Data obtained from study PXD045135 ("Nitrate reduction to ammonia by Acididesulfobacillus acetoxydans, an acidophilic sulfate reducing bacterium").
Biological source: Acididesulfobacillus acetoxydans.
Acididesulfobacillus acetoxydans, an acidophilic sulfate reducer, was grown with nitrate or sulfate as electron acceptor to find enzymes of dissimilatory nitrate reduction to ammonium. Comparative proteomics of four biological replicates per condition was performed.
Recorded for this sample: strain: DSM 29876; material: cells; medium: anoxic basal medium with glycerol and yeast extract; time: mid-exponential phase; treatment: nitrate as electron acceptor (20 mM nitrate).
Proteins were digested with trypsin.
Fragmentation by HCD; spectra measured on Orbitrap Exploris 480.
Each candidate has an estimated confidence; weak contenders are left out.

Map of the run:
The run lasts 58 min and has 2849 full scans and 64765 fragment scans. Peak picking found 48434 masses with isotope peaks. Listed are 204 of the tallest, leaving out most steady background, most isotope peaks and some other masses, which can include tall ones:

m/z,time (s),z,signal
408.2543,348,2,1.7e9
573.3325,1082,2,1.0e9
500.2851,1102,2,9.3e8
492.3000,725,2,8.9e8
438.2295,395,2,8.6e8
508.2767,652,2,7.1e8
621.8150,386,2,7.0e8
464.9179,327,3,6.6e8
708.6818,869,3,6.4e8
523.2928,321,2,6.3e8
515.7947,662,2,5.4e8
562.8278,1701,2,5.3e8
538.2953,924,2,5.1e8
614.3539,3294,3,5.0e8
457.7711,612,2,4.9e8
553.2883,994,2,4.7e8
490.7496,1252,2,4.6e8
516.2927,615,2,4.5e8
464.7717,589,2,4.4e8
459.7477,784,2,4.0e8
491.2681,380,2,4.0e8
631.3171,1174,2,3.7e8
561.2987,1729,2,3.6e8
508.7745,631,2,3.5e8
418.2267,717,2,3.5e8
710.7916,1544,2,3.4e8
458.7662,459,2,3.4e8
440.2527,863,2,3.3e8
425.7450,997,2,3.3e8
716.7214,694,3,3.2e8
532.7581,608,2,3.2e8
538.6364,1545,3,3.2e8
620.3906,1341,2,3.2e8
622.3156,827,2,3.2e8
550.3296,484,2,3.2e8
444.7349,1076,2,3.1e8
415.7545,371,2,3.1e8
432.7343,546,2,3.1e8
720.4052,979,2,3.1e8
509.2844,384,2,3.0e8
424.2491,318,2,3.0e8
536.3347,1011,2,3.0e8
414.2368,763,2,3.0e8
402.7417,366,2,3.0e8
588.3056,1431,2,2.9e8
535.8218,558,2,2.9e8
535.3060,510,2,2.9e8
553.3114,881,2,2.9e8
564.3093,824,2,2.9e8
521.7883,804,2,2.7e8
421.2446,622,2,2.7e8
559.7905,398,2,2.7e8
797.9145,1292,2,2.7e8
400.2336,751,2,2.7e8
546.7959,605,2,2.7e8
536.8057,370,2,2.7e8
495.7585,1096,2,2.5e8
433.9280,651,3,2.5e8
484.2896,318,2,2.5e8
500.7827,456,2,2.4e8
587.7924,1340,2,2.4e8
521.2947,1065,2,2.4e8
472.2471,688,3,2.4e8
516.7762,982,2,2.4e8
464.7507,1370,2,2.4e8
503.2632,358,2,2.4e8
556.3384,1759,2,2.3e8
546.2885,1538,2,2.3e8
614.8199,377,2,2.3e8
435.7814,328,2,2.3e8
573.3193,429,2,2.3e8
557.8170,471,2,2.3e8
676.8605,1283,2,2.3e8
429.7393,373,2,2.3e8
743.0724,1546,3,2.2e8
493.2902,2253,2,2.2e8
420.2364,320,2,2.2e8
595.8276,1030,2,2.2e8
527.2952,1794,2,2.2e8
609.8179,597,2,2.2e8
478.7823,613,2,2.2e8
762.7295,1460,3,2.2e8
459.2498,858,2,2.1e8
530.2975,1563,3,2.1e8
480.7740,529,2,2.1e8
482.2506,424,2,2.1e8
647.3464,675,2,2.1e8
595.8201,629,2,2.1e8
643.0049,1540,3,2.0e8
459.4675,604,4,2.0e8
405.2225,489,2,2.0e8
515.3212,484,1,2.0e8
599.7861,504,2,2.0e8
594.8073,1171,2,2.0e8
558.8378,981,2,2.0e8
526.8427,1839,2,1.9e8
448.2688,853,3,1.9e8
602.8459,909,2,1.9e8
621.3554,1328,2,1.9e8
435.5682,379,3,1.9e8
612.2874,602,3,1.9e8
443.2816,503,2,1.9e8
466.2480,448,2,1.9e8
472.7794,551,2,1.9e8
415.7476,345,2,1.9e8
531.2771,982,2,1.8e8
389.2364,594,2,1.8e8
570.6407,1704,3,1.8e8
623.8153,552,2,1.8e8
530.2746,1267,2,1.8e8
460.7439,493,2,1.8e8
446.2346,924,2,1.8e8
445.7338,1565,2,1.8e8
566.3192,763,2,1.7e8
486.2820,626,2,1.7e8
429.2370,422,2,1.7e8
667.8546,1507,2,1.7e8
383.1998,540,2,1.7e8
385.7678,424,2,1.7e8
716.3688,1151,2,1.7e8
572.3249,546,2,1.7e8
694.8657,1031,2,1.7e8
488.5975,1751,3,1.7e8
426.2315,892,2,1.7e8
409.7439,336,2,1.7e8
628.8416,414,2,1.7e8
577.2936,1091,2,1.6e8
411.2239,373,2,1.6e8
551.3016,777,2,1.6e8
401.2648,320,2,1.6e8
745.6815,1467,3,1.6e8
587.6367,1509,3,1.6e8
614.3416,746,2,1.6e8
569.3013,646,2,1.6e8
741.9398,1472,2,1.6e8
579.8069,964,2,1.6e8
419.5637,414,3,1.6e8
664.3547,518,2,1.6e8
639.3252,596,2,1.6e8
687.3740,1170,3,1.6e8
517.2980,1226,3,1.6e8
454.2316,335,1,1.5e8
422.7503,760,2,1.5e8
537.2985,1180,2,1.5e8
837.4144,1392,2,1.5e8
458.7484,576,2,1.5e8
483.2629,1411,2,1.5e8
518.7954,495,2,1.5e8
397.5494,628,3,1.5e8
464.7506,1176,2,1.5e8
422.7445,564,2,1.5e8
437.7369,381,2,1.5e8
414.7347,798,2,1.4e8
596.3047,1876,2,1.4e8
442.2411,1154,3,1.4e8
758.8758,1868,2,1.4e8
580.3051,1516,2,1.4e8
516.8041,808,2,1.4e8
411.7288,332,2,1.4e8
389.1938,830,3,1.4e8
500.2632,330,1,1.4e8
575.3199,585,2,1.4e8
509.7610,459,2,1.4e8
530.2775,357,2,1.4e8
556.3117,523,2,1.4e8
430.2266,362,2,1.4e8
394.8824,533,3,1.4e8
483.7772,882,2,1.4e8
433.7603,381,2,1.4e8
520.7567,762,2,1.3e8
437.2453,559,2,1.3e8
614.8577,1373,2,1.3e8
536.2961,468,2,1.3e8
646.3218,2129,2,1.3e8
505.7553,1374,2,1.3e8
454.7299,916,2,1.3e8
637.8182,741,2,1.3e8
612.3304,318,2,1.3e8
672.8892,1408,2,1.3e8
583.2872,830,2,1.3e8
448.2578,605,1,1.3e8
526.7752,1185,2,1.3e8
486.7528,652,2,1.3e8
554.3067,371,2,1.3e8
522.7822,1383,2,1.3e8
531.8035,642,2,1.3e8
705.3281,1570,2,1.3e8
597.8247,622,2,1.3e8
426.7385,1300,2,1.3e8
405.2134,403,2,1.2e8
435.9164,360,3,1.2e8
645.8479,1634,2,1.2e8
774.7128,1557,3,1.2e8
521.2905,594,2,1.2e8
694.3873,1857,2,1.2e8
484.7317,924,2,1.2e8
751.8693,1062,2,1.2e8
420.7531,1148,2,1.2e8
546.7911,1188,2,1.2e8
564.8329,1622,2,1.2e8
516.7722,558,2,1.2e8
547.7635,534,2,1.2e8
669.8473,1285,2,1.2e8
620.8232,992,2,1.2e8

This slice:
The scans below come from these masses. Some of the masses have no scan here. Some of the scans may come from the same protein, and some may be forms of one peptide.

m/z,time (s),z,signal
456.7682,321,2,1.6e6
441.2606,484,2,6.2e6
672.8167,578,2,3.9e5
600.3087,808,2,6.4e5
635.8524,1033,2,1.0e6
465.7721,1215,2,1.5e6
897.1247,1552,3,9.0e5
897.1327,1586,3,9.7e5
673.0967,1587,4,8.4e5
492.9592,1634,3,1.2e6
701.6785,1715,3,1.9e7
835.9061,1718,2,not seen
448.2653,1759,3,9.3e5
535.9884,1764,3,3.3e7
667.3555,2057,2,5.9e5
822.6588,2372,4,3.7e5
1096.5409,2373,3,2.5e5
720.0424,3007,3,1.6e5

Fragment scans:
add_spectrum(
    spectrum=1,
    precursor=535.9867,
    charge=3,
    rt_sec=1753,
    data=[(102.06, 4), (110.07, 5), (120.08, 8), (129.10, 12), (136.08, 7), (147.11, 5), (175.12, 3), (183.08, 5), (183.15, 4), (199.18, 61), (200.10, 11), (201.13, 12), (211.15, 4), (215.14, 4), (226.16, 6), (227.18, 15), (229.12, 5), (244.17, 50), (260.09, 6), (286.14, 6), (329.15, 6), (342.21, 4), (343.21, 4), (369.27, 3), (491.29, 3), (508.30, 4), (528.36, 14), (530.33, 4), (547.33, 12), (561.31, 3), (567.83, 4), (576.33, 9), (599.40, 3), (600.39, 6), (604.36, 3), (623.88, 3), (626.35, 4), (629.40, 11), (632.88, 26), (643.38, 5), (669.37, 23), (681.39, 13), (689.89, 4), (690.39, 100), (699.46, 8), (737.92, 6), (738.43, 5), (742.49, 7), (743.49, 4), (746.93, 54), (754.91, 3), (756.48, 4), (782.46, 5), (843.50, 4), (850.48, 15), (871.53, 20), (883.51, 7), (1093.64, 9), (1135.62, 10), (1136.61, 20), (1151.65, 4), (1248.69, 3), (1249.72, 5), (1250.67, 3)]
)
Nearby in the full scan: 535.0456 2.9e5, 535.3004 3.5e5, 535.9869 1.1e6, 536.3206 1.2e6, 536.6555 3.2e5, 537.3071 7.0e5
Assignments: 147.11 y1 +K | 244.17 y2 +P | 528.36 y4 +RK | 643.38 y5 +D | 756.48 y6 +L | 1151.65 y9 +EH[Oxidation]L | 576.33 y9^2 | 632.88 y10^2 +I | 690.39 y11^2 +D | 746.93 y12^2 +L | 227.18 b2 +IL | 342.21 b3 +D | 850.48 b7 | 129.10 y1-H2O | 226.16 y2-H2O | 623.88 y10-H2O^2 | 681.39 y11-H2O^2 | 737.92 y12-H2O^2 | 738.43 y12-NH3^2 | 199.18 a2 | 201.13 LD-CO internal | 229.12 LD internal | 102.06 Imm-E | 110.07 Imm-H
Candidate peptides:
- ILDIEH[Oxidation]LLDRKPK - 0.70
From: ABC transporter (DEACI_4028, A0A8S0Y4S8), if the peptide is right

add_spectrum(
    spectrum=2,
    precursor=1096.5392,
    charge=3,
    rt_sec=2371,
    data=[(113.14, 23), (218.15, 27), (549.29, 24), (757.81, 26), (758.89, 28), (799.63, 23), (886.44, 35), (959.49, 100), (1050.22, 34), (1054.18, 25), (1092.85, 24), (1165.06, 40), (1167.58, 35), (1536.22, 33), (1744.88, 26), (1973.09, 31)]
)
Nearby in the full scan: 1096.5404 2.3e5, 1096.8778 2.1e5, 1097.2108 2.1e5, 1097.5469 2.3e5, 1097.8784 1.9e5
Assignments: 218.15 y2 +AK | 959.49 y8 | 1167.58 y10 +AH | 886.44 b16^2 | 1165.06 b21^2
Candidate peptides:
- EVMLGIRPEFINDDAAFMAAHPDWTLEAK - 0.60
From: ABC transporter (DEACI_4028, A0A8S0Y4S8), if the peptide is right

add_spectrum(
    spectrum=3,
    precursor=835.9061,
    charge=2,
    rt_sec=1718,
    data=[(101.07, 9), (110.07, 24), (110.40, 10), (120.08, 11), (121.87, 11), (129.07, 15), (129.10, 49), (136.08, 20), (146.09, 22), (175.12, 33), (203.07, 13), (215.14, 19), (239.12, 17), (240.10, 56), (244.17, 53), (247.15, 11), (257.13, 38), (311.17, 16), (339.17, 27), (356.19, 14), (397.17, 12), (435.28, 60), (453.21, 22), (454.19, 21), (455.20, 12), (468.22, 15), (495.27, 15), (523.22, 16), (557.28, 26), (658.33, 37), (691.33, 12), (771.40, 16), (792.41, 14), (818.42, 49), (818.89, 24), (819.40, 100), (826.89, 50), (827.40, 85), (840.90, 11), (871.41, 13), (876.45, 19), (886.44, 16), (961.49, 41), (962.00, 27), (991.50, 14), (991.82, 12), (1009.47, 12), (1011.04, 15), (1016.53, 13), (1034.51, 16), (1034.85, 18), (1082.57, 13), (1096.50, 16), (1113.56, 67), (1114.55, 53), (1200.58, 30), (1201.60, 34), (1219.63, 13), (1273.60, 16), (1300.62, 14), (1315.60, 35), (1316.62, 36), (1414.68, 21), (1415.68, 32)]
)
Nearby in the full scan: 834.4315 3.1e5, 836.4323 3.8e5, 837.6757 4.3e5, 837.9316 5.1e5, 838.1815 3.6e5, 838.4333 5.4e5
Assignments: 244.17 y2 +PK | 495.27 y4 +NH | 658.33 y5 +Y | 771.40 y6 +L | 1113.56 y9 +PMN | 557.28 y9^2 | 1200.58 y10 +S | 1315.60 y11 +D | 1414.68 y12 +V | 257.13 b2 +QQ | 356.19 b3 +V | 129.10 y1-H2O | 239.12 b2-H2O | 240.10 b2-NH3 | 339.17 b3-NH3 | 453.21 b4-H2O | 454.19 b4-NH3 | 101.07 a1 | 826.89 parent-H2O^2 | 827.40 parent-NH3^2 | 203.07 DS internal | 110.07 Imm-H | 136.08 Imm-Y | 1415.68 y12 iso1
Candidate peptides:
- QQVDSPMNLYNHPK - 0.99
From: ABC transporter (DEACI_4028, A0A8S0Y4S8)

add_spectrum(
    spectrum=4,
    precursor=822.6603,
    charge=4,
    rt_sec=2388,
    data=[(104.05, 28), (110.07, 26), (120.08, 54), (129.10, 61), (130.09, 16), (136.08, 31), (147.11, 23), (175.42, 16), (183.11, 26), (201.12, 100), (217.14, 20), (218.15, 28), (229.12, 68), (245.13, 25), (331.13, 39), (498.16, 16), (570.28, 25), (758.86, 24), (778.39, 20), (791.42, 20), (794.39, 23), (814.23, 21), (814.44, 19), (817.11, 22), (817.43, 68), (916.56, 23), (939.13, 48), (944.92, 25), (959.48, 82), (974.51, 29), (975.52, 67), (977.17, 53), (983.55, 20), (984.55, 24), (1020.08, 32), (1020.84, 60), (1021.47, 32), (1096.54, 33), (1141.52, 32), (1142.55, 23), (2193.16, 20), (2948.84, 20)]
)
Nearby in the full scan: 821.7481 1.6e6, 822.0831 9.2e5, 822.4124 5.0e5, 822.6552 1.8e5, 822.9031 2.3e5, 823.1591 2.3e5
Assignments: 147.11 y1 +K | 218.15 y2 +A | 959.48 y8 | 1096.54 y9 +H | 758.86 y13^2 | 794.39 y14^2 +A | 944.92 y17^2 +DDA | 939.13 y25^3 | 229.12 b2 +EV | 129.10 y1-H2O | 130.09 y1-NH3 | 201.12 a2 | 245.13 ML internal | 104.05 Imm-M | 110.07 Imm-H | 120.08 Imm-F
Candidate peptides:
- EVMLGIRPEFINDDAAFMAAHPDWTLEAK - 0.90
From: ABC transporter (DEACI_4028, A0A8S0Y4S8)

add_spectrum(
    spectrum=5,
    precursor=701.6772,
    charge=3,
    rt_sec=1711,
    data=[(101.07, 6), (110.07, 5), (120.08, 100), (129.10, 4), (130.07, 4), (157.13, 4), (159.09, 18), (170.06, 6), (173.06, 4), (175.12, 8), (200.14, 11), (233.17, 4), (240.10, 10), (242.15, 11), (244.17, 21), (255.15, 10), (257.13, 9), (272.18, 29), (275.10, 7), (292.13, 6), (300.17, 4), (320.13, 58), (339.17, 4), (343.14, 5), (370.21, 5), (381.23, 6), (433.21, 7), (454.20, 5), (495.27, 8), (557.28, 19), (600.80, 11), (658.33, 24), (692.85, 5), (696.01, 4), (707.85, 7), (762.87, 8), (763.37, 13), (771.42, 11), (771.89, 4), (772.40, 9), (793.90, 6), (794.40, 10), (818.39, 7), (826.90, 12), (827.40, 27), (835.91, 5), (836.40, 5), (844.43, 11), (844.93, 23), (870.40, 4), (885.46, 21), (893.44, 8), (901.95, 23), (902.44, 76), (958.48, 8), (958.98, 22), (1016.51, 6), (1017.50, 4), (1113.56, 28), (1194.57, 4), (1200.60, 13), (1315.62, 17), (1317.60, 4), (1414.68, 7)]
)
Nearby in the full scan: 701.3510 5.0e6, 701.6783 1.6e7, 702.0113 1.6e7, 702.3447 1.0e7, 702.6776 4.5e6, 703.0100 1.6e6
Compared with scan 3, the neutral mass is about 432.21 Da heavier. Shared peaks include scan 3's y2, y4, y5, y9, y9^2, y10, y11 and y12.
Assignments: 244.17 y2 +PK | 381.23 y3 +H | 495.27 y4 +N | 658.33 y5 +Y | 771.42 y6 +L | 885.46 y7 +N | 1016.51 y8 +M | 1113.56 y9 +P | 557.28 y9^2 | 1200.60 y10 +S | 600.80 y10^2 | 1315.62 y11 +D | 1414.68 y12 +V | 707.85 y12^2 | 835.91 y14^2 +QQ | 173.06 b2 +DG | 320.13 b3 +F | 433.21 b4 +I | 129.10 y1-H2O | 762.87 y13-H2O^2 | 763.37 y13-NH3^2 | 826.90 y14-H2O^2 | 827.40 y14-NH3^2 | 292.13 a3 | 242.15 IQ internal | 257.13 QQ internal | 343.14 PMN internal | 370.21 IQQ internal | 101.07 Imm-Q | 110.07 Imm-H | 120.08 Imm-F
Candidate peptides:
- DGFIQQVDSPMNLYNHPK - 0.99
From: ABC transporter (DEACI_4028, A0A8S0Y4S8)

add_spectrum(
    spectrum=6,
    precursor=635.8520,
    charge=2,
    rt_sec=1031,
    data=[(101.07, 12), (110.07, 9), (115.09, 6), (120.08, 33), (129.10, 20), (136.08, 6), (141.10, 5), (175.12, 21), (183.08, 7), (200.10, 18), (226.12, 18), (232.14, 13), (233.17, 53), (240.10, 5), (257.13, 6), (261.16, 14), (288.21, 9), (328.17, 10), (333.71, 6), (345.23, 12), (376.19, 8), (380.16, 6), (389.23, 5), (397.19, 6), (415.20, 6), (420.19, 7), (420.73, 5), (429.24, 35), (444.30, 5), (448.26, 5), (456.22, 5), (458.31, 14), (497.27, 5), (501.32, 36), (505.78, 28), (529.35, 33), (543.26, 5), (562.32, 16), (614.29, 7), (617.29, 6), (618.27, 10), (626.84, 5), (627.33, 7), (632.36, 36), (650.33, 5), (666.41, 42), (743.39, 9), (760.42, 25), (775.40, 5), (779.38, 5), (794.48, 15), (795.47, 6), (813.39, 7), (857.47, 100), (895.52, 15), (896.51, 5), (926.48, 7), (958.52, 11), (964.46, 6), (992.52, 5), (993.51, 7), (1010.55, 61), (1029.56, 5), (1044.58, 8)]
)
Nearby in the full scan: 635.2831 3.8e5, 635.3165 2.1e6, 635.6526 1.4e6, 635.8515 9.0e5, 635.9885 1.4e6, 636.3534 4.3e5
Assignments: 175.12 y1 +R | 232.14 y2 +G | 345.23 y3 +I | 458.31 y4 +I | 529.35 y5 +A | 666.41 y6 +H | 333.71 y6^2 | 895.52 y8 +TQ | 448.26 y8^2 | 1010.55 y9 +D | 505.78 y9^2 | 562.32 y10^2 +I | 261.16 b2 +FI | 376.19 b3 +D | 813.39 b7 | 926.48 b8 +I | 389.23 y7-NH3^2 | 992.52 y9-H2O | 993.51 y9-NH3 | 497.27 y9-NH3^2 | 233.17 a2 | 626.84 parent-H2O^2 | 101.07 Imm-Q | 110.07 Imm-H | 120.08 Imm-F
Candidate peptides:
- FIDTQHAIIGR - 0.99
From: DUF445 domain-containing protein (DEACI_1046, A0A8S0VW58)

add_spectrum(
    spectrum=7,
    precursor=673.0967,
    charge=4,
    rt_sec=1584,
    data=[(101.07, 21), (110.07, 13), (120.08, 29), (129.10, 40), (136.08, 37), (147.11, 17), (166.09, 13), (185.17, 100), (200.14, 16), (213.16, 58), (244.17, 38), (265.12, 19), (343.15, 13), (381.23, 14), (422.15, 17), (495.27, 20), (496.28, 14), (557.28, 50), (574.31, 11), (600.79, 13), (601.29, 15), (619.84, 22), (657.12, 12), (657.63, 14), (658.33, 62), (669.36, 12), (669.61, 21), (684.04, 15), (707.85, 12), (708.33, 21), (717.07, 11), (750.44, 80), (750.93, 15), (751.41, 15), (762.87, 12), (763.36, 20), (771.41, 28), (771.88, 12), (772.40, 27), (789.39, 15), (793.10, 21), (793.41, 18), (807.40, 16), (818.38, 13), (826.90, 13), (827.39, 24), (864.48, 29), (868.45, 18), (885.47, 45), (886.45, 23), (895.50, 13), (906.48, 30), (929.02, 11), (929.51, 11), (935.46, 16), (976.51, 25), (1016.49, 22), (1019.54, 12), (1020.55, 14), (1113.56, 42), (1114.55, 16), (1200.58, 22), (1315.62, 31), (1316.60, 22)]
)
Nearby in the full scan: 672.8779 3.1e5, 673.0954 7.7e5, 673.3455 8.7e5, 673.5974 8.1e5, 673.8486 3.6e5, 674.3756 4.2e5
Relative to scan 5, this peptide measures about 586.35 Da heavier. The peaks in common include that scan's y7, y8, y9, y9^2, y10, y10^2, y11 and y12^2. Moved by the same mass: scan 5's b3 to 906.48 (b8 here), b4 to 1019.54 (b9 here).
Assignments: 147.11 y1 +K | 244.17 y2 +P | 381.23 y3 +H | 495.27 y4 +N | 658.33 y5 +Y | 771.41 y6 +L | 885.47 y7 +N | 1016.49 y8 +M | 1113.56 y9 +P | 557.28 y9^2 | 1200.58 y10 +S | 600.79 y10^2 | 1315.62 y11 +D | 707.85 y12^2 +V | 771.88 y13^2 +Q | 213.16 b2 +IV | 906.48 b8 | 1019.54 b9 +I | 574.31 b10^2 +Q | 129.10 y1-H2O | 868.45 y7-NH3 | 762.87 y13-H2O^2 | 763.36 y13-NH3^2 | 826.90 y14-H2O^2 | 827.39 y14-NH3^2 | 185.17 a2 | 343.15 PMN internal | 101.07 Imm-Q | 110.07 Imm-H | 120.08 Imm-F | 136.08 Imm-Y | 601.29 y10^2 iso1 | 1020.55 b9 iso1
Candidate peptides:
- IVVM[Oxidation]KDGFIQQVDSPMNLYNHPK - 0.99
From: ABC transporter (DEACI_4028, A0A8S0Y4S8)

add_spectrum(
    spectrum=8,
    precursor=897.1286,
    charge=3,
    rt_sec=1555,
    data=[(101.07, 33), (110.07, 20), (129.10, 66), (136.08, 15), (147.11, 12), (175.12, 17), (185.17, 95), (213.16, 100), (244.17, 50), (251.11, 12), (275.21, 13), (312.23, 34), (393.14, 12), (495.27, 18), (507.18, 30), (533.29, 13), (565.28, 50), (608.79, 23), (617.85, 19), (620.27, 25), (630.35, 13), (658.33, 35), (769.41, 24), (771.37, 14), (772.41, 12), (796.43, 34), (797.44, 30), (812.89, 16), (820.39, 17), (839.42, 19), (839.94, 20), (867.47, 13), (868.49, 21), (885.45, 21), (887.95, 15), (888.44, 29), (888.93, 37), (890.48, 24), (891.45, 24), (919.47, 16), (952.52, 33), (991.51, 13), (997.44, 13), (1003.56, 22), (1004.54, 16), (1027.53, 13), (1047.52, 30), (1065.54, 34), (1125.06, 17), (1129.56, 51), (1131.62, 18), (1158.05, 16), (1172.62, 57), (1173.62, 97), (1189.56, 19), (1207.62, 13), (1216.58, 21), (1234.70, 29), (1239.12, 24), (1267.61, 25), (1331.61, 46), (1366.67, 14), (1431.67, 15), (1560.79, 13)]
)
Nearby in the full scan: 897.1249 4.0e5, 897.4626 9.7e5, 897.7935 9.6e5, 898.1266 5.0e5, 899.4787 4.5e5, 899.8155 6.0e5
Same neutral mass as scan 7, in a different charge state and at about the same time. A modification may sit on another residue here, which would move the fragments between the two sites. Recurring here: that scan's b2, y1, y2, y4, y5 and y7.
Assignments: 147.11 y1 +K | 244.17 y2 +P | 495.27 y4 +NH | 658.33 y5 +Y | 885.45 y7 +NL | 1129.56 y9 +PM[Oxidation] | 565.28 y9^2 | 1216.58 y10 +S | 608.79 y10^2 | 1331.61 y11 +D | 1189.56 y20^2 | 1239.12 y21^2 +V | 213.16 b2 +IV | 312.23 b3 +V | 890.48 b8 | 1003.56 b9 +I | 1131.62 b10 +Q | 630.35 b11^2 +Q | 1560.79 b14 +VDS | 129.10 y1-H2O | 1267.61 y11-CH4SO | 1366.67 y12-CH4SO | 771.37 y13-NH3^2 | 185.17 a2 | 891.45 parent-NH3^3 | 101.07 Imm-Q | 110.07 Imm-H | 136.08 Imm-Y
Candidate peptides:
- IVVMKDGFIQQVDSPM[Oxidation]NLYNHPK - 0.99
From: ABC transporter (DEACI_4028, A0A8S0Y4S8)

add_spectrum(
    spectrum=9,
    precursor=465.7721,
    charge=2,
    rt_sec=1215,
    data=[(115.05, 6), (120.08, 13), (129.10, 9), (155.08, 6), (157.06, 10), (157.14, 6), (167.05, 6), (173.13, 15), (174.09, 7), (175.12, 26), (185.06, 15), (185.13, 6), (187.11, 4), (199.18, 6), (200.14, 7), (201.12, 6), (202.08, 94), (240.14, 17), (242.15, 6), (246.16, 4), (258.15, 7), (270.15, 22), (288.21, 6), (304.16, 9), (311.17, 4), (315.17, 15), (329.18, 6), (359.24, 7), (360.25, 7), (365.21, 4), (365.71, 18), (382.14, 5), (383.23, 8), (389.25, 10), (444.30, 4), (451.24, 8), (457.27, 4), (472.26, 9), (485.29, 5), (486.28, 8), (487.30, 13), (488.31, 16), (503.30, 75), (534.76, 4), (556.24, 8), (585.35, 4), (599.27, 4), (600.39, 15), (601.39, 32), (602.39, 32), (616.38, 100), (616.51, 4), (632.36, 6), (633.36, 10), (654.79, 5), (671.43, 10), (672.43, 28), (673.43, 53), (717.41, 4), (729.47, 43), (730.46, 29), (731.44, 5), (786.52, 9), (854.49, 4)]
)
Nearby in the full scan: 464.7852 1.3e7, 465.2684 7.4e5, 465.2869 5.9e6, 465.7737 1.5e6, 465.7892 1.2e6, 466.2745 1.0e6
Assignments: 175.12 y1 +R | 288.21 y2 +I | 389.25 y3 +T | 503.30 y4 +N | 616.38 y5 +L | 729.47 y6 +I | 202.08 b2 +SN | 315.17 b3 +I | 485.29 y4-H2O | 486.28 y4-NH3 | 185.06 b2-NH3 | 174.09 a2 | 457.27 parent-NH3^2
Candidate peptides:
- SNILNTIR - 0.99
From: MarR family (DEACI_2066, A0A8S0X567)
Probable co-eluting peptide: GSLALQIAR (2+), giving 246.16 y2 | 258.15 b3 | 329.18 b4 | 359.24 y3 | 487.30 y4 | 600.39 y5 | 671.43 y6

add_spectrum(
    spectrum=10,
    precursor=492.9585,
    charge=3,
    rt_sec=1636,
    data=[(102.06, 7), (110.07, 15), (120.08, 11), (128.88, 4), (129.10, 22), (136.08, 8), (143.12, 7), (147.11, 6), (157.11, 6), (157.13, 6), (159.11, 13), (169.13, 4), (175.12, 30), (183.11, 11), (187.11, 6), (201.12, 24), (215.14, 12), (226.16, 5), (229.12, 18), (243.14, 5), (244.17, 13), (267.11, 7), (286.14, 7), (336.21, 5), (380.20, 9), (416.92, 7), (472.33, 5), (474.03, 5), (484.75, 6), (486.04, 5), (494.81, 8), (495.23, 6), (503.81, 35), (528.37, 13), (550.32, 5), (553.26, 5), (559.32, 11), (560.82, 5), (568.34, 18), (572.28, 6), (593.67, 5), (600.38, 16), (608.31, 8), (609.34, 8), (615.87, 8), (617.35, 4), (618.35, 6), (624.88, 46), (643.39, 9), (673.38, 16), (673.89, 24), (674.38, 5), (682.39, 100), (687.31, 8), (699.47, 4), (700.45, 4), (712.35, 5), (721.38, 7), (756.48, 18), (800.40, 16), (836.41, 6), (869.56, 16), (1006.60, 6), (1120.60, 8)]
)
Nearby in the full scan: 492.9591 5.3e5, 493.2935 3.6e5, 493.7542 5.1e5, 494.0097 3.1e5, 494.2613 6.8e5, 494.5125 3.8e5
Assignments: 147.11 y1 +K | 244.17 y2 +P | 528.37 y4 +RK | 643.39 y5 +D | 756.48 y6 +L | 869.56 y7 +L | 1006.60 y8 +H | 503.81 y8^2 | 568.34 y9^2 +E | 624.88 y10^2 +I | 416.92 y10^3 | 682.39 y11^2 +D | 229.12 b2 +LD | 608.31 b5 +IEH | 721.38 b6 +L | 617.35 b10^2 | 129.10 y1-H2O | 226.16 y2-H2O | 494.81 y8-H2O^2 | 559.32 y9-H2O^2 | 615.87 y10-H2O^2 | 673.38 y11-H2O^2 | 673.89 y11-NH3^2 | 201.12 a2 | 215.14 IE-CO internal | 243.14 IE internal | 267.11 EH internal | 380.20 IEH internal | 495.23 DIEH internal | 102.06 Imm-E | 110.07 Imm-H
Candidate peptides:
- LDIEHLLDRKPK - 0.99
From: ABC transporter (DEACI_4028, A0A8S0Y4S8)

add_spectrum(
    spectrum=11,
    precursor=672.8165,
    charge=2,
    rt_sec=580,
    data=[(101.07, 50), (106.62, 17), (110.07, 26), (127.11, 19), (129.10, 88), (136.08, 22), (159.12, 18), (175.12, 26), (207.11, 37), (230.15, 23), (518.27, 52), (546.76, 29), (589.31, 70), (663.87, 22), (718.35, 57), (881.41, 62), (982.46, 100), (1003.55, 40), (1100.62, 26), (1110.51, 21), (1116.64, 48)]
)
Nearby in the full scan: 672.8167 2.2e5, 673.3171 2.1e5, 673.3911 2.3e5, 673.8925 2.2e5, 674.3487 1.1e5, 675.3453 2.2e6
Assignments: 175.12 y1 +R | 518.27 y5 | 589.31 y6 +A | 718.35 y7 +E | 881.41 y8 +Y | 982.46 y9 +T | 1110.51 y10 +Q | 546.76 y10-H2O^2 | 207.11 a2 | 101.07 Imm-Q | 136.08 Imm-Y
Candidate peptides:
- AYQTYEAGNTAR - 0.99
From: DUF445 domain-containing protein (DEACI_1046, A0A8S0VW58)

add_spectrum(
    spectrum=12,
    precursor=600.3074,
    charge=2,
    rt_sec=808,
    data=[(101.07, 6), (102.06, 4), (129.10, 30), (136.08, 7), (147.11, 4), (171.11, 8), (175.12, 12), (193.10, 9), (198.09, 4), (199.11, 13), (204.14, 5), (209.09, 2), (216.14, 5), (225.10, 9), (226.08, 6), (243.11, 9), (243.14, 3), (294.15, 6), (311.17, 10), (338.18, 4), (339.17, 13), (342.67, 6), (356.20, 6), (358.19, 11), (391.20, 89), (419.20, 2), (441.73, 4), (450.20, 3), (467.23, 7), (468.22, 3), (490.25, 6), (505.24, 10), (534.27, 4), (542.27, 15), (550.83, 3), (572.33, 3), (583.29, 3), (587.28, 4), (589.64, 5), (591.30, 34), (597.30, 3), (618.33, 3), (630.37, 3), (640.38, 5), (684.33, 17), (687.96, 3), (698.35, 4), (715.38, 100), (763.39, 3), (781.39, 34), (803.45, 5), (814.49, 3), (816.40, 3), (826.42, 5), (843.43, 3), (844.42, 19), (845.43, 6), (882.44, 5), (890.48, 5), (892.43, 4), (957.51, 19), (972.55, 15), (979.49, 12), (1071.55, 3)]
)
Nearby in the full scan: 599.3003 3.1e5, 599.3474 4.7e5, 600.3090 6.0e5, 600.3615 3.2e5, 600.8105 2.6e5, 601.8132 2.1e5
Assignments: 175.12 y1 +R | 505.24 y4 +SNE | 618.33 y5 +L | 715.38 y6 +P | 358.19 y6^2 | 844.42 y7 +E | 957.51 y8 +L | 1071.55 y9 +N | 243.11 b2 +QN | 356.20 b3 +L | 698.35 y6-NH3 | 225.10 b2-H2O | 226.08 b2-NH3 | 338.18 b3-H2O | 339.17 b3-NH3 | 467.23 b4-H2O | 101.07 a1 | 591.30 parent-H2O^2 | 102.06 Imm-E
Candidate peptides:
- QNLEPLSNER - 0.99
From: DUF445 domain-containing protein (DEACI_1046, A0A8S0VW58)

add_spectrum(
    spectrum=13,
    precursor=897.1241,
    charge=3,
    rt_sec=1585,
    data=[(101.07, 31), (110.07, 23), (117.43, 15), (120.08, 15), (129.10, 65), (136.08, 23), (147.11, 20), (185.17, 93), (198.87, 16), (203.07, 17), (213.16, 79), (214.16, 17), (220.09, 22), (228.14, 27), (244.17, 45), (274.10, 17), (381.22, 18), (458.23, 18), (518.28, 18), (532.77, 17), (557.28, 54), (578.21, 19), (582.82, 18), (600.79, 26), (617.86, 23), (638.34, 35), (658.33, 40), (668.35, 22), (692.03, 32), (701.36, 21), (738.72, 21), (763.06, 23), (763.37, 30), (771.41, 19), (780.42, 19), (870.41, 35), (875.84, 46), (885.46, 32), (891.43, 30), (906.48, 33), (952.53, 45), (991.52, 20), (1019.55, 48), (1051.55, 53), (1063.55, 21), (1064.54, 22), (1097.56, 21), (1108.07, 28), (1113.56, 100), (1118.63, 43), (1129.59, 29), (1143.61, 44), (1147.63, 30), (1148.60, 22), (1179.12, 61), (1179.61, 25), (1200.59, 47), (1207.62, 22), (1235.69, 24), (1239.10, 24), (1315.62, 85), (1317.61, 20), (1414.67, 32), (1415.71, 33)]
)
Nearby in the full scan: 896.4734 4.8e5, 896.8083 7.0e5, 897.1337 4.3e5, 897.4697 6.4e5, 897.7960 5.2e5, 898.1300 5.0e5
Same neutral mass as scan 7, at another charge and at about the same time. The peaks in common include that scan's y5, y6, y7, y9, y9^2, y10, y10^2 and y11.
Assignments: 147.11 y1 +K | 244.17 y2 +P | 381.22 y3 +H | 658.33 y5 +YN | 771.41 y6 +L | 885.46 y7 +N | 1113.56 y9 +PM | 557.28 y9^2 | 1200.59 y10 +S | 600.79 y10^2 | 1315.62 y11 +D | 1414.67 y12 +V | 1239.10 y21^2 | 213.16 b2 +IV | 906.48 b8 | 1019.55 b9 +I | 1147.63 b10 +Q | 638.34 b11^2 +Q | 129.10 y1-H2O | 763.37 y13-NH3^2 | 1129.59 b10-H2O | 185.17 a2 | 891.43 parent-NH3^3 | 203.07 DS internal | 228.14 QV internal | 101.07 Imm-Q | 110.07 Imm-H | 120.08 Imm-F | 136.08 Imm-Y | 214.16 b2 iso1
Candidate peptides:
- IVVM[Oxidation]KDGFIQQVDSPMNLYNHPK - 0.99
From: ABC transporter (DEACI_4028, A0A8S0Y4S8)

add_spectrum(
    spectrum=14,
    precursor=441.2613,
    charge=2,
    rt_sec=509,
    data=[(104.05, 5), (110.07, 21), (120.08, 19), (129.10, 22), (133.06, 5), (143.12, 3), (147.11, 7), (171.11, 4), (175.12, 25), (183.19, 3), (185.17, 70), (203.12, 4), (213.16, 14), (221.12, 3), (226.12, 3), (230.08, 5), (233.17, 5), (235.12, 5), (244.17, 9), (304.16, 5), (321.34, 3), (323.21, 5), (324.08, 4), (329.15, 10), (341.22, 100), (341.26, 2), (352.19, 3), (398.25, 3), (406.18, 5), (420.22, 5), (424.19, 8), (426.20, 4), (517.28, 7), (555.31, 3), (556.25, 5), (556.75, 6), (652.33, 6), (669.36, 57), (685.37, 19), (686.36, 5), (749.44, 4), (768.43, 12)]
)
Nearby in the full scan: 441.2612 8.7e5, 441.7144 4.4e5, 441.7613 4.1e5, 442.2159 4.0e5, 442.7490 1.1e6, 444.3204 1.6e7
Assignments: 147.11 y1 +K | 244.17 y2 +P | 341.22 y3 +P | 669.36 y6 +NDV | 768.43 y7 +V | 213.16 b2 +LV | 129.10 y1-H2O | 323.21 y3-H2O | 652.33 y6-NH3 | 185.17 a2 | 230.08 ND internal | 329.15 VND internal | 426.20 NDVP internal
Candidate peptides:
- LVNDVPPK - 0.99
From: ABC transporter (DEACI_4028, A0A8S0Y4S8)

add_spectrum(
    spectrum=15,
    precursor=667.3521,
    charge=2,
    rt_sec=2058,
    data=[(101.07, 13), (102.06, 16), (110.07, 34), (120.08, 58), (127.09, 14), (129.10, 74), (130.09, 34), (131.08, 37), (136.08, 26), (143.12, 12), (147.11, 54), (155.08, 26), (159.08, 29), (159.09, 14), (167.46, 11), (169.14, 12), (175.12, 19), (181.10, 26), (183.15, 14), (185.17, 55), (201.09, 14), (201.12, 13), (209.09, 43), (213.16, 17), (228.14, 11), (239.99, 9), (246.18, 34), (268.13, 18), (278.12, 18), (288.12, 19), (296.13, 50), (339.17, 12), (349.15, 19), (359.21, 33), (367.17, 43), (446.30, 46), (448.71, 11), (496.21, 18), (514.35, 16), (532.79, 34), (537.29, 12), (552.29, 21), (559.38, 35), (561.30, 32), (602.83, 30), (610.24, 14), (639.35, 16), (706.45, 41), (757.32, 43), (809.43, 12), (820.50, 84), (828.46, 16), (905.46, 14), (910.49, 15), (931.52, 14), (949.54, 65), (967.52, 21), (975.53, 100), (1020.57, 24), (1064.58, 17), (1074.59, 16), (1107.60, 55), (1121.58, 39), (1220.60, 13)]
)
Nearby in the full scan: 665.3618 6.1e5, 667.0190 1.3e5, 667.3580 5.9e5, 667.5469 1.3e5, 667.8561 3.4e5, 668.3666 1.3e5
Assignments: 147.11 y1 +K | 246.18 y2 +V | 446.30 y4 +SL | 559.38 y5 +L | 706.45 y6 +F | 820.50 y7 +N | 949.54 y8 +E | 1020.57 y9 +A | 1107.60 y10 +S | 602.83 y11^2 +P | 129.10 y1-H2O | 130.09 y1-NH3 | 931.52 y8-H2O | 209.09 b2-H2O | 296.13 b3-H2O | 367.17 b4-H2O | 496.21 b5-H2O | 610.24 b6-H2O | 757.32 b7-H2O | 102.06 a1 | 131.08 SA-CO internal | 159.08 SA internal | 185.17 LV-CO internal | 201.09 AE internal | 201.12 LS internal | 213.16 LV internal | 288.12 SAE internal | 120.08 Imm-F
Candidate peptides:
- EPSAENFLSLVK - 0.90
From: MarR family (DEACI_2066, A0A8S0X567)

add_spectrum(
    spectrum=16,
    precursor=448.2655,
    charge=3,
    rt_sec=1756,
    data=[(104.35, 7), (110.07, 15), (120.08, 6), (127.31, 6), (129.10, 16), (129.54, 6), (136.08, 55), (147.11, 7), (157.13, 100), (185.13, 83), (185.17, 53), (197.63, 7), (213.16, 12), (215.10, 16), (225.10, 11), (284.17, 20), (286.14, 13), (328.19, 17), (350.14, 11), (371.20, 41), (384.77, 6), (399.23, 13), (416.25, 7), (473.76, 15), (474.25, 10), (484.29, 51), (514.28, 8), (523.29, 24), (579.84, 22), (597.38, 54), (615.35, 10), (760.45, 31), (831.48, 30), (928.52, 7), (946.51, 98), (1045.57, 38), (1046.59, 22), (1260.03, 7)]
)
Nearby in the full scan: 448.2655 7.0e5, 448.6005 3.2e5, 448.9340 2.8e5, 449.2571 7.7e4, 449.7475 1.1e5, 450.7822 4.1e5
Assignments: 147.11 y1 +K | 284.17 y2 +H | 371.20 y3 +S | 484.29 y4 +L | 597.38 y5 +L | 760.45 y6 +Y | 831.48 y7 +A | 416.25 y7^2 | 946.51 y8 +D | 473.76 y8^2 | 1045.57 y9 +V | 523.29 y9^2 | 579.84 y10^2 +L | 615.35 y11^2 +A | 185.13 b2 +IA | 129.10 y1-H2O | 514.28 y9-H2O^2 | 157.13 a2 | 185.17 LV-CO internal | 213.16 LV internal | 215.10 VD internal | 225.10 SH internal | 286.14 VDA internal | 328.19 LVD internal | 350.14 DAY internal | 399.23 ALVD internal | 110.07 Imm-H | 136.08 Imm-Y
Candidate peptides:
- IALVDAYLLSHK - 0.99
From: Putative gluconeogenesis factor (DEACI_0316, A0A8S0W6B2)

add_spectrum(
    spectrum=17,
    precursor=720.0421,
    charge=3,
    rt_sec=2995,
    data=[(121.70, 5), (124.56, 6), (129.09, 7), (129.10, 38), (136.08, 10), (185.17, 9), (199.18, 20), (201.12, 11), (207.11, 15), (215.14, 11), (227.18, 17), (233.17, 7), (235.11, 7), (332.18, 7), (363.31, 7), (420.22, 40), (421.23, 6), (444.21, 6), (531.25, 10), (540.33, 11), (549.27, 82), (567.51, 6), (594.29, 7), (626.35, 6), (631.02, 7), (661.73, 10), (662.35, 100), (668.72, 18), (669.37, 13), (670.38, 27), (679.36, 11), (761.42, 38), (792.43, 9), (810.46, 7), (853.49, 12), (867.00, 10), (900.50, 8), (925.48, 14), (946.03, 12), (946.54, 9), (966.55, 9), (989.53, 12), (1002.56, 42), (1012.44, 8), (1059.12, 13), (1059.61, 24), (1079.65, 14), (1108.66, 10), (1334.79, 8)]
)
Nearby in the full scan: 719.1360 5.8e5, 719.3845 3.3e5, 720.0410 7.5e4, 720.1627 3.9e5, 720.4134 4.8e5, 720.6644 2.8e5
Assignments: 594.29 y5 | 1012.44 y9 | 679.36 b7 | 792.43 b8 +L | 129.10 y1-H2O
Candidate peptides:
- GHSLGNLLLAGLTDMAGDFQK - 0.60
From: Putative gluconeogenesis factor (DEACI_0316, A0A8S0W6B2), if the peptide is right
Probable co-eluting peptide: ILAEKDPAKLPWKELGVDIVIESTGR (4+), giving 227.18 b2 | 420.22 y4 | 549.27 y5 | 662.35 y6 | 670.38 b6 | 761.42 y7 | 1079.65 b10

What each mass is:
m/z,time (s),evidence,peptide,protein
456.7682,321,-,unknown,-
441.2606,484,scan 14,LVNDVPPK,ABC transporter (A0A8S0Y4S8)
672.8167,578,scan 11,AYQTYEAGNTAR,DUF445 domain-containing protein (A0A8S0VW58)
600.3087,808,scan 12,QNLEPLSNER,DUF445 domain-containing protein (A0A8S0VW58)
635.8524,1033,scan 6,FIDTQHAIIGR,DUF445 domain-containing protein (A0A8S0VW58)
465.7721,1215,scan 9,SNILNTIR,MarR family (A0A8S0X567)
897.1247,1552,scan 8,IVVMKDGFIQQVDSPM[Oxidation]NLYNHPK,ABC transporter (A0A8S0Y4S8)
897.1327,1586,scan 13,IVVM[Oxidation]KDGFIQQVDSPMNLYNHPK,ABC transporter (A0A8S0Y4S8)
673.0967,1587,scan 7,IVVM[Oxidation]KDGFIQQVDSPMNLYNHPK,ABC transporter (A0A8S0Y4S8)
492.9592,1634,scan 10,LDIEHLLDRKPK,ABC transporter (A0A8S0Y4S8)
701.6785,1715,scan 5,DGFIQQVDSPMNLYNHPK,ABC transporter (A0A8S0Y4S8)
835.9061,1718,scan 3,QQVDSPMNLYNHPK,ABC transporter (A0A8S0Y4S8)
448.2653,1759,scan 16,IALVDAYLLSHK,Putative gluconeogenesis factor (A0A8S0W6B2)
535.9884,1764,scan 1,ILDIEH[Oxidation]LLDRKPK (uncertain),"ABC transporter (A0A8S0Y4S8), if the peptide is right"
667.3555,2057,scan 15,EPSAENFLSLVK,MarR family (A0A8S0X567)
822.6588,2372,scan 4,EVMLGIRPEFINDDAAFMAAHPDWTLEAK,ABC transporter (A0A8S0Y4S8)
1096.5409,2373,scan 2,EVMLGIRPEFINDDAAFMAAHPDWTLEAK (uncertain),"ABC transporter (A0A8S0Y4S8), if the peptide is right"
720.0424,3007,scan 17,GHSLGNLLLAGLTDMAGDFQK (uncertain),"Putative gluconeogenesis factor (A0A8S0W6B2), if the peptide is right"

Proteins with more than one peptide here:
- Scans 3, 4, 5, 7, 8, 10, 13 and 14: 6 peptides of ABC transporter (DEACI_4028, A0A8S0Y4S8). These scans cover residues 66-73, 121-132, 204-226 and 279-307 of its 366 residues. Scans 1 and 2 may belong here too.
- Scans 6, 11 and 12: 3 peptides of DUF445 domain-containing protein (DEACI_1046, A0A8S0VW58). These scans cover residues 222-233, 378-388 and 392-401 of its 443 residues.
- Scans 9 and 15: 2 peptides of MarR family (DEACI_2066, A0A8S0X567). These scans cover residues 19-26 and 118-129 of its 409 residues.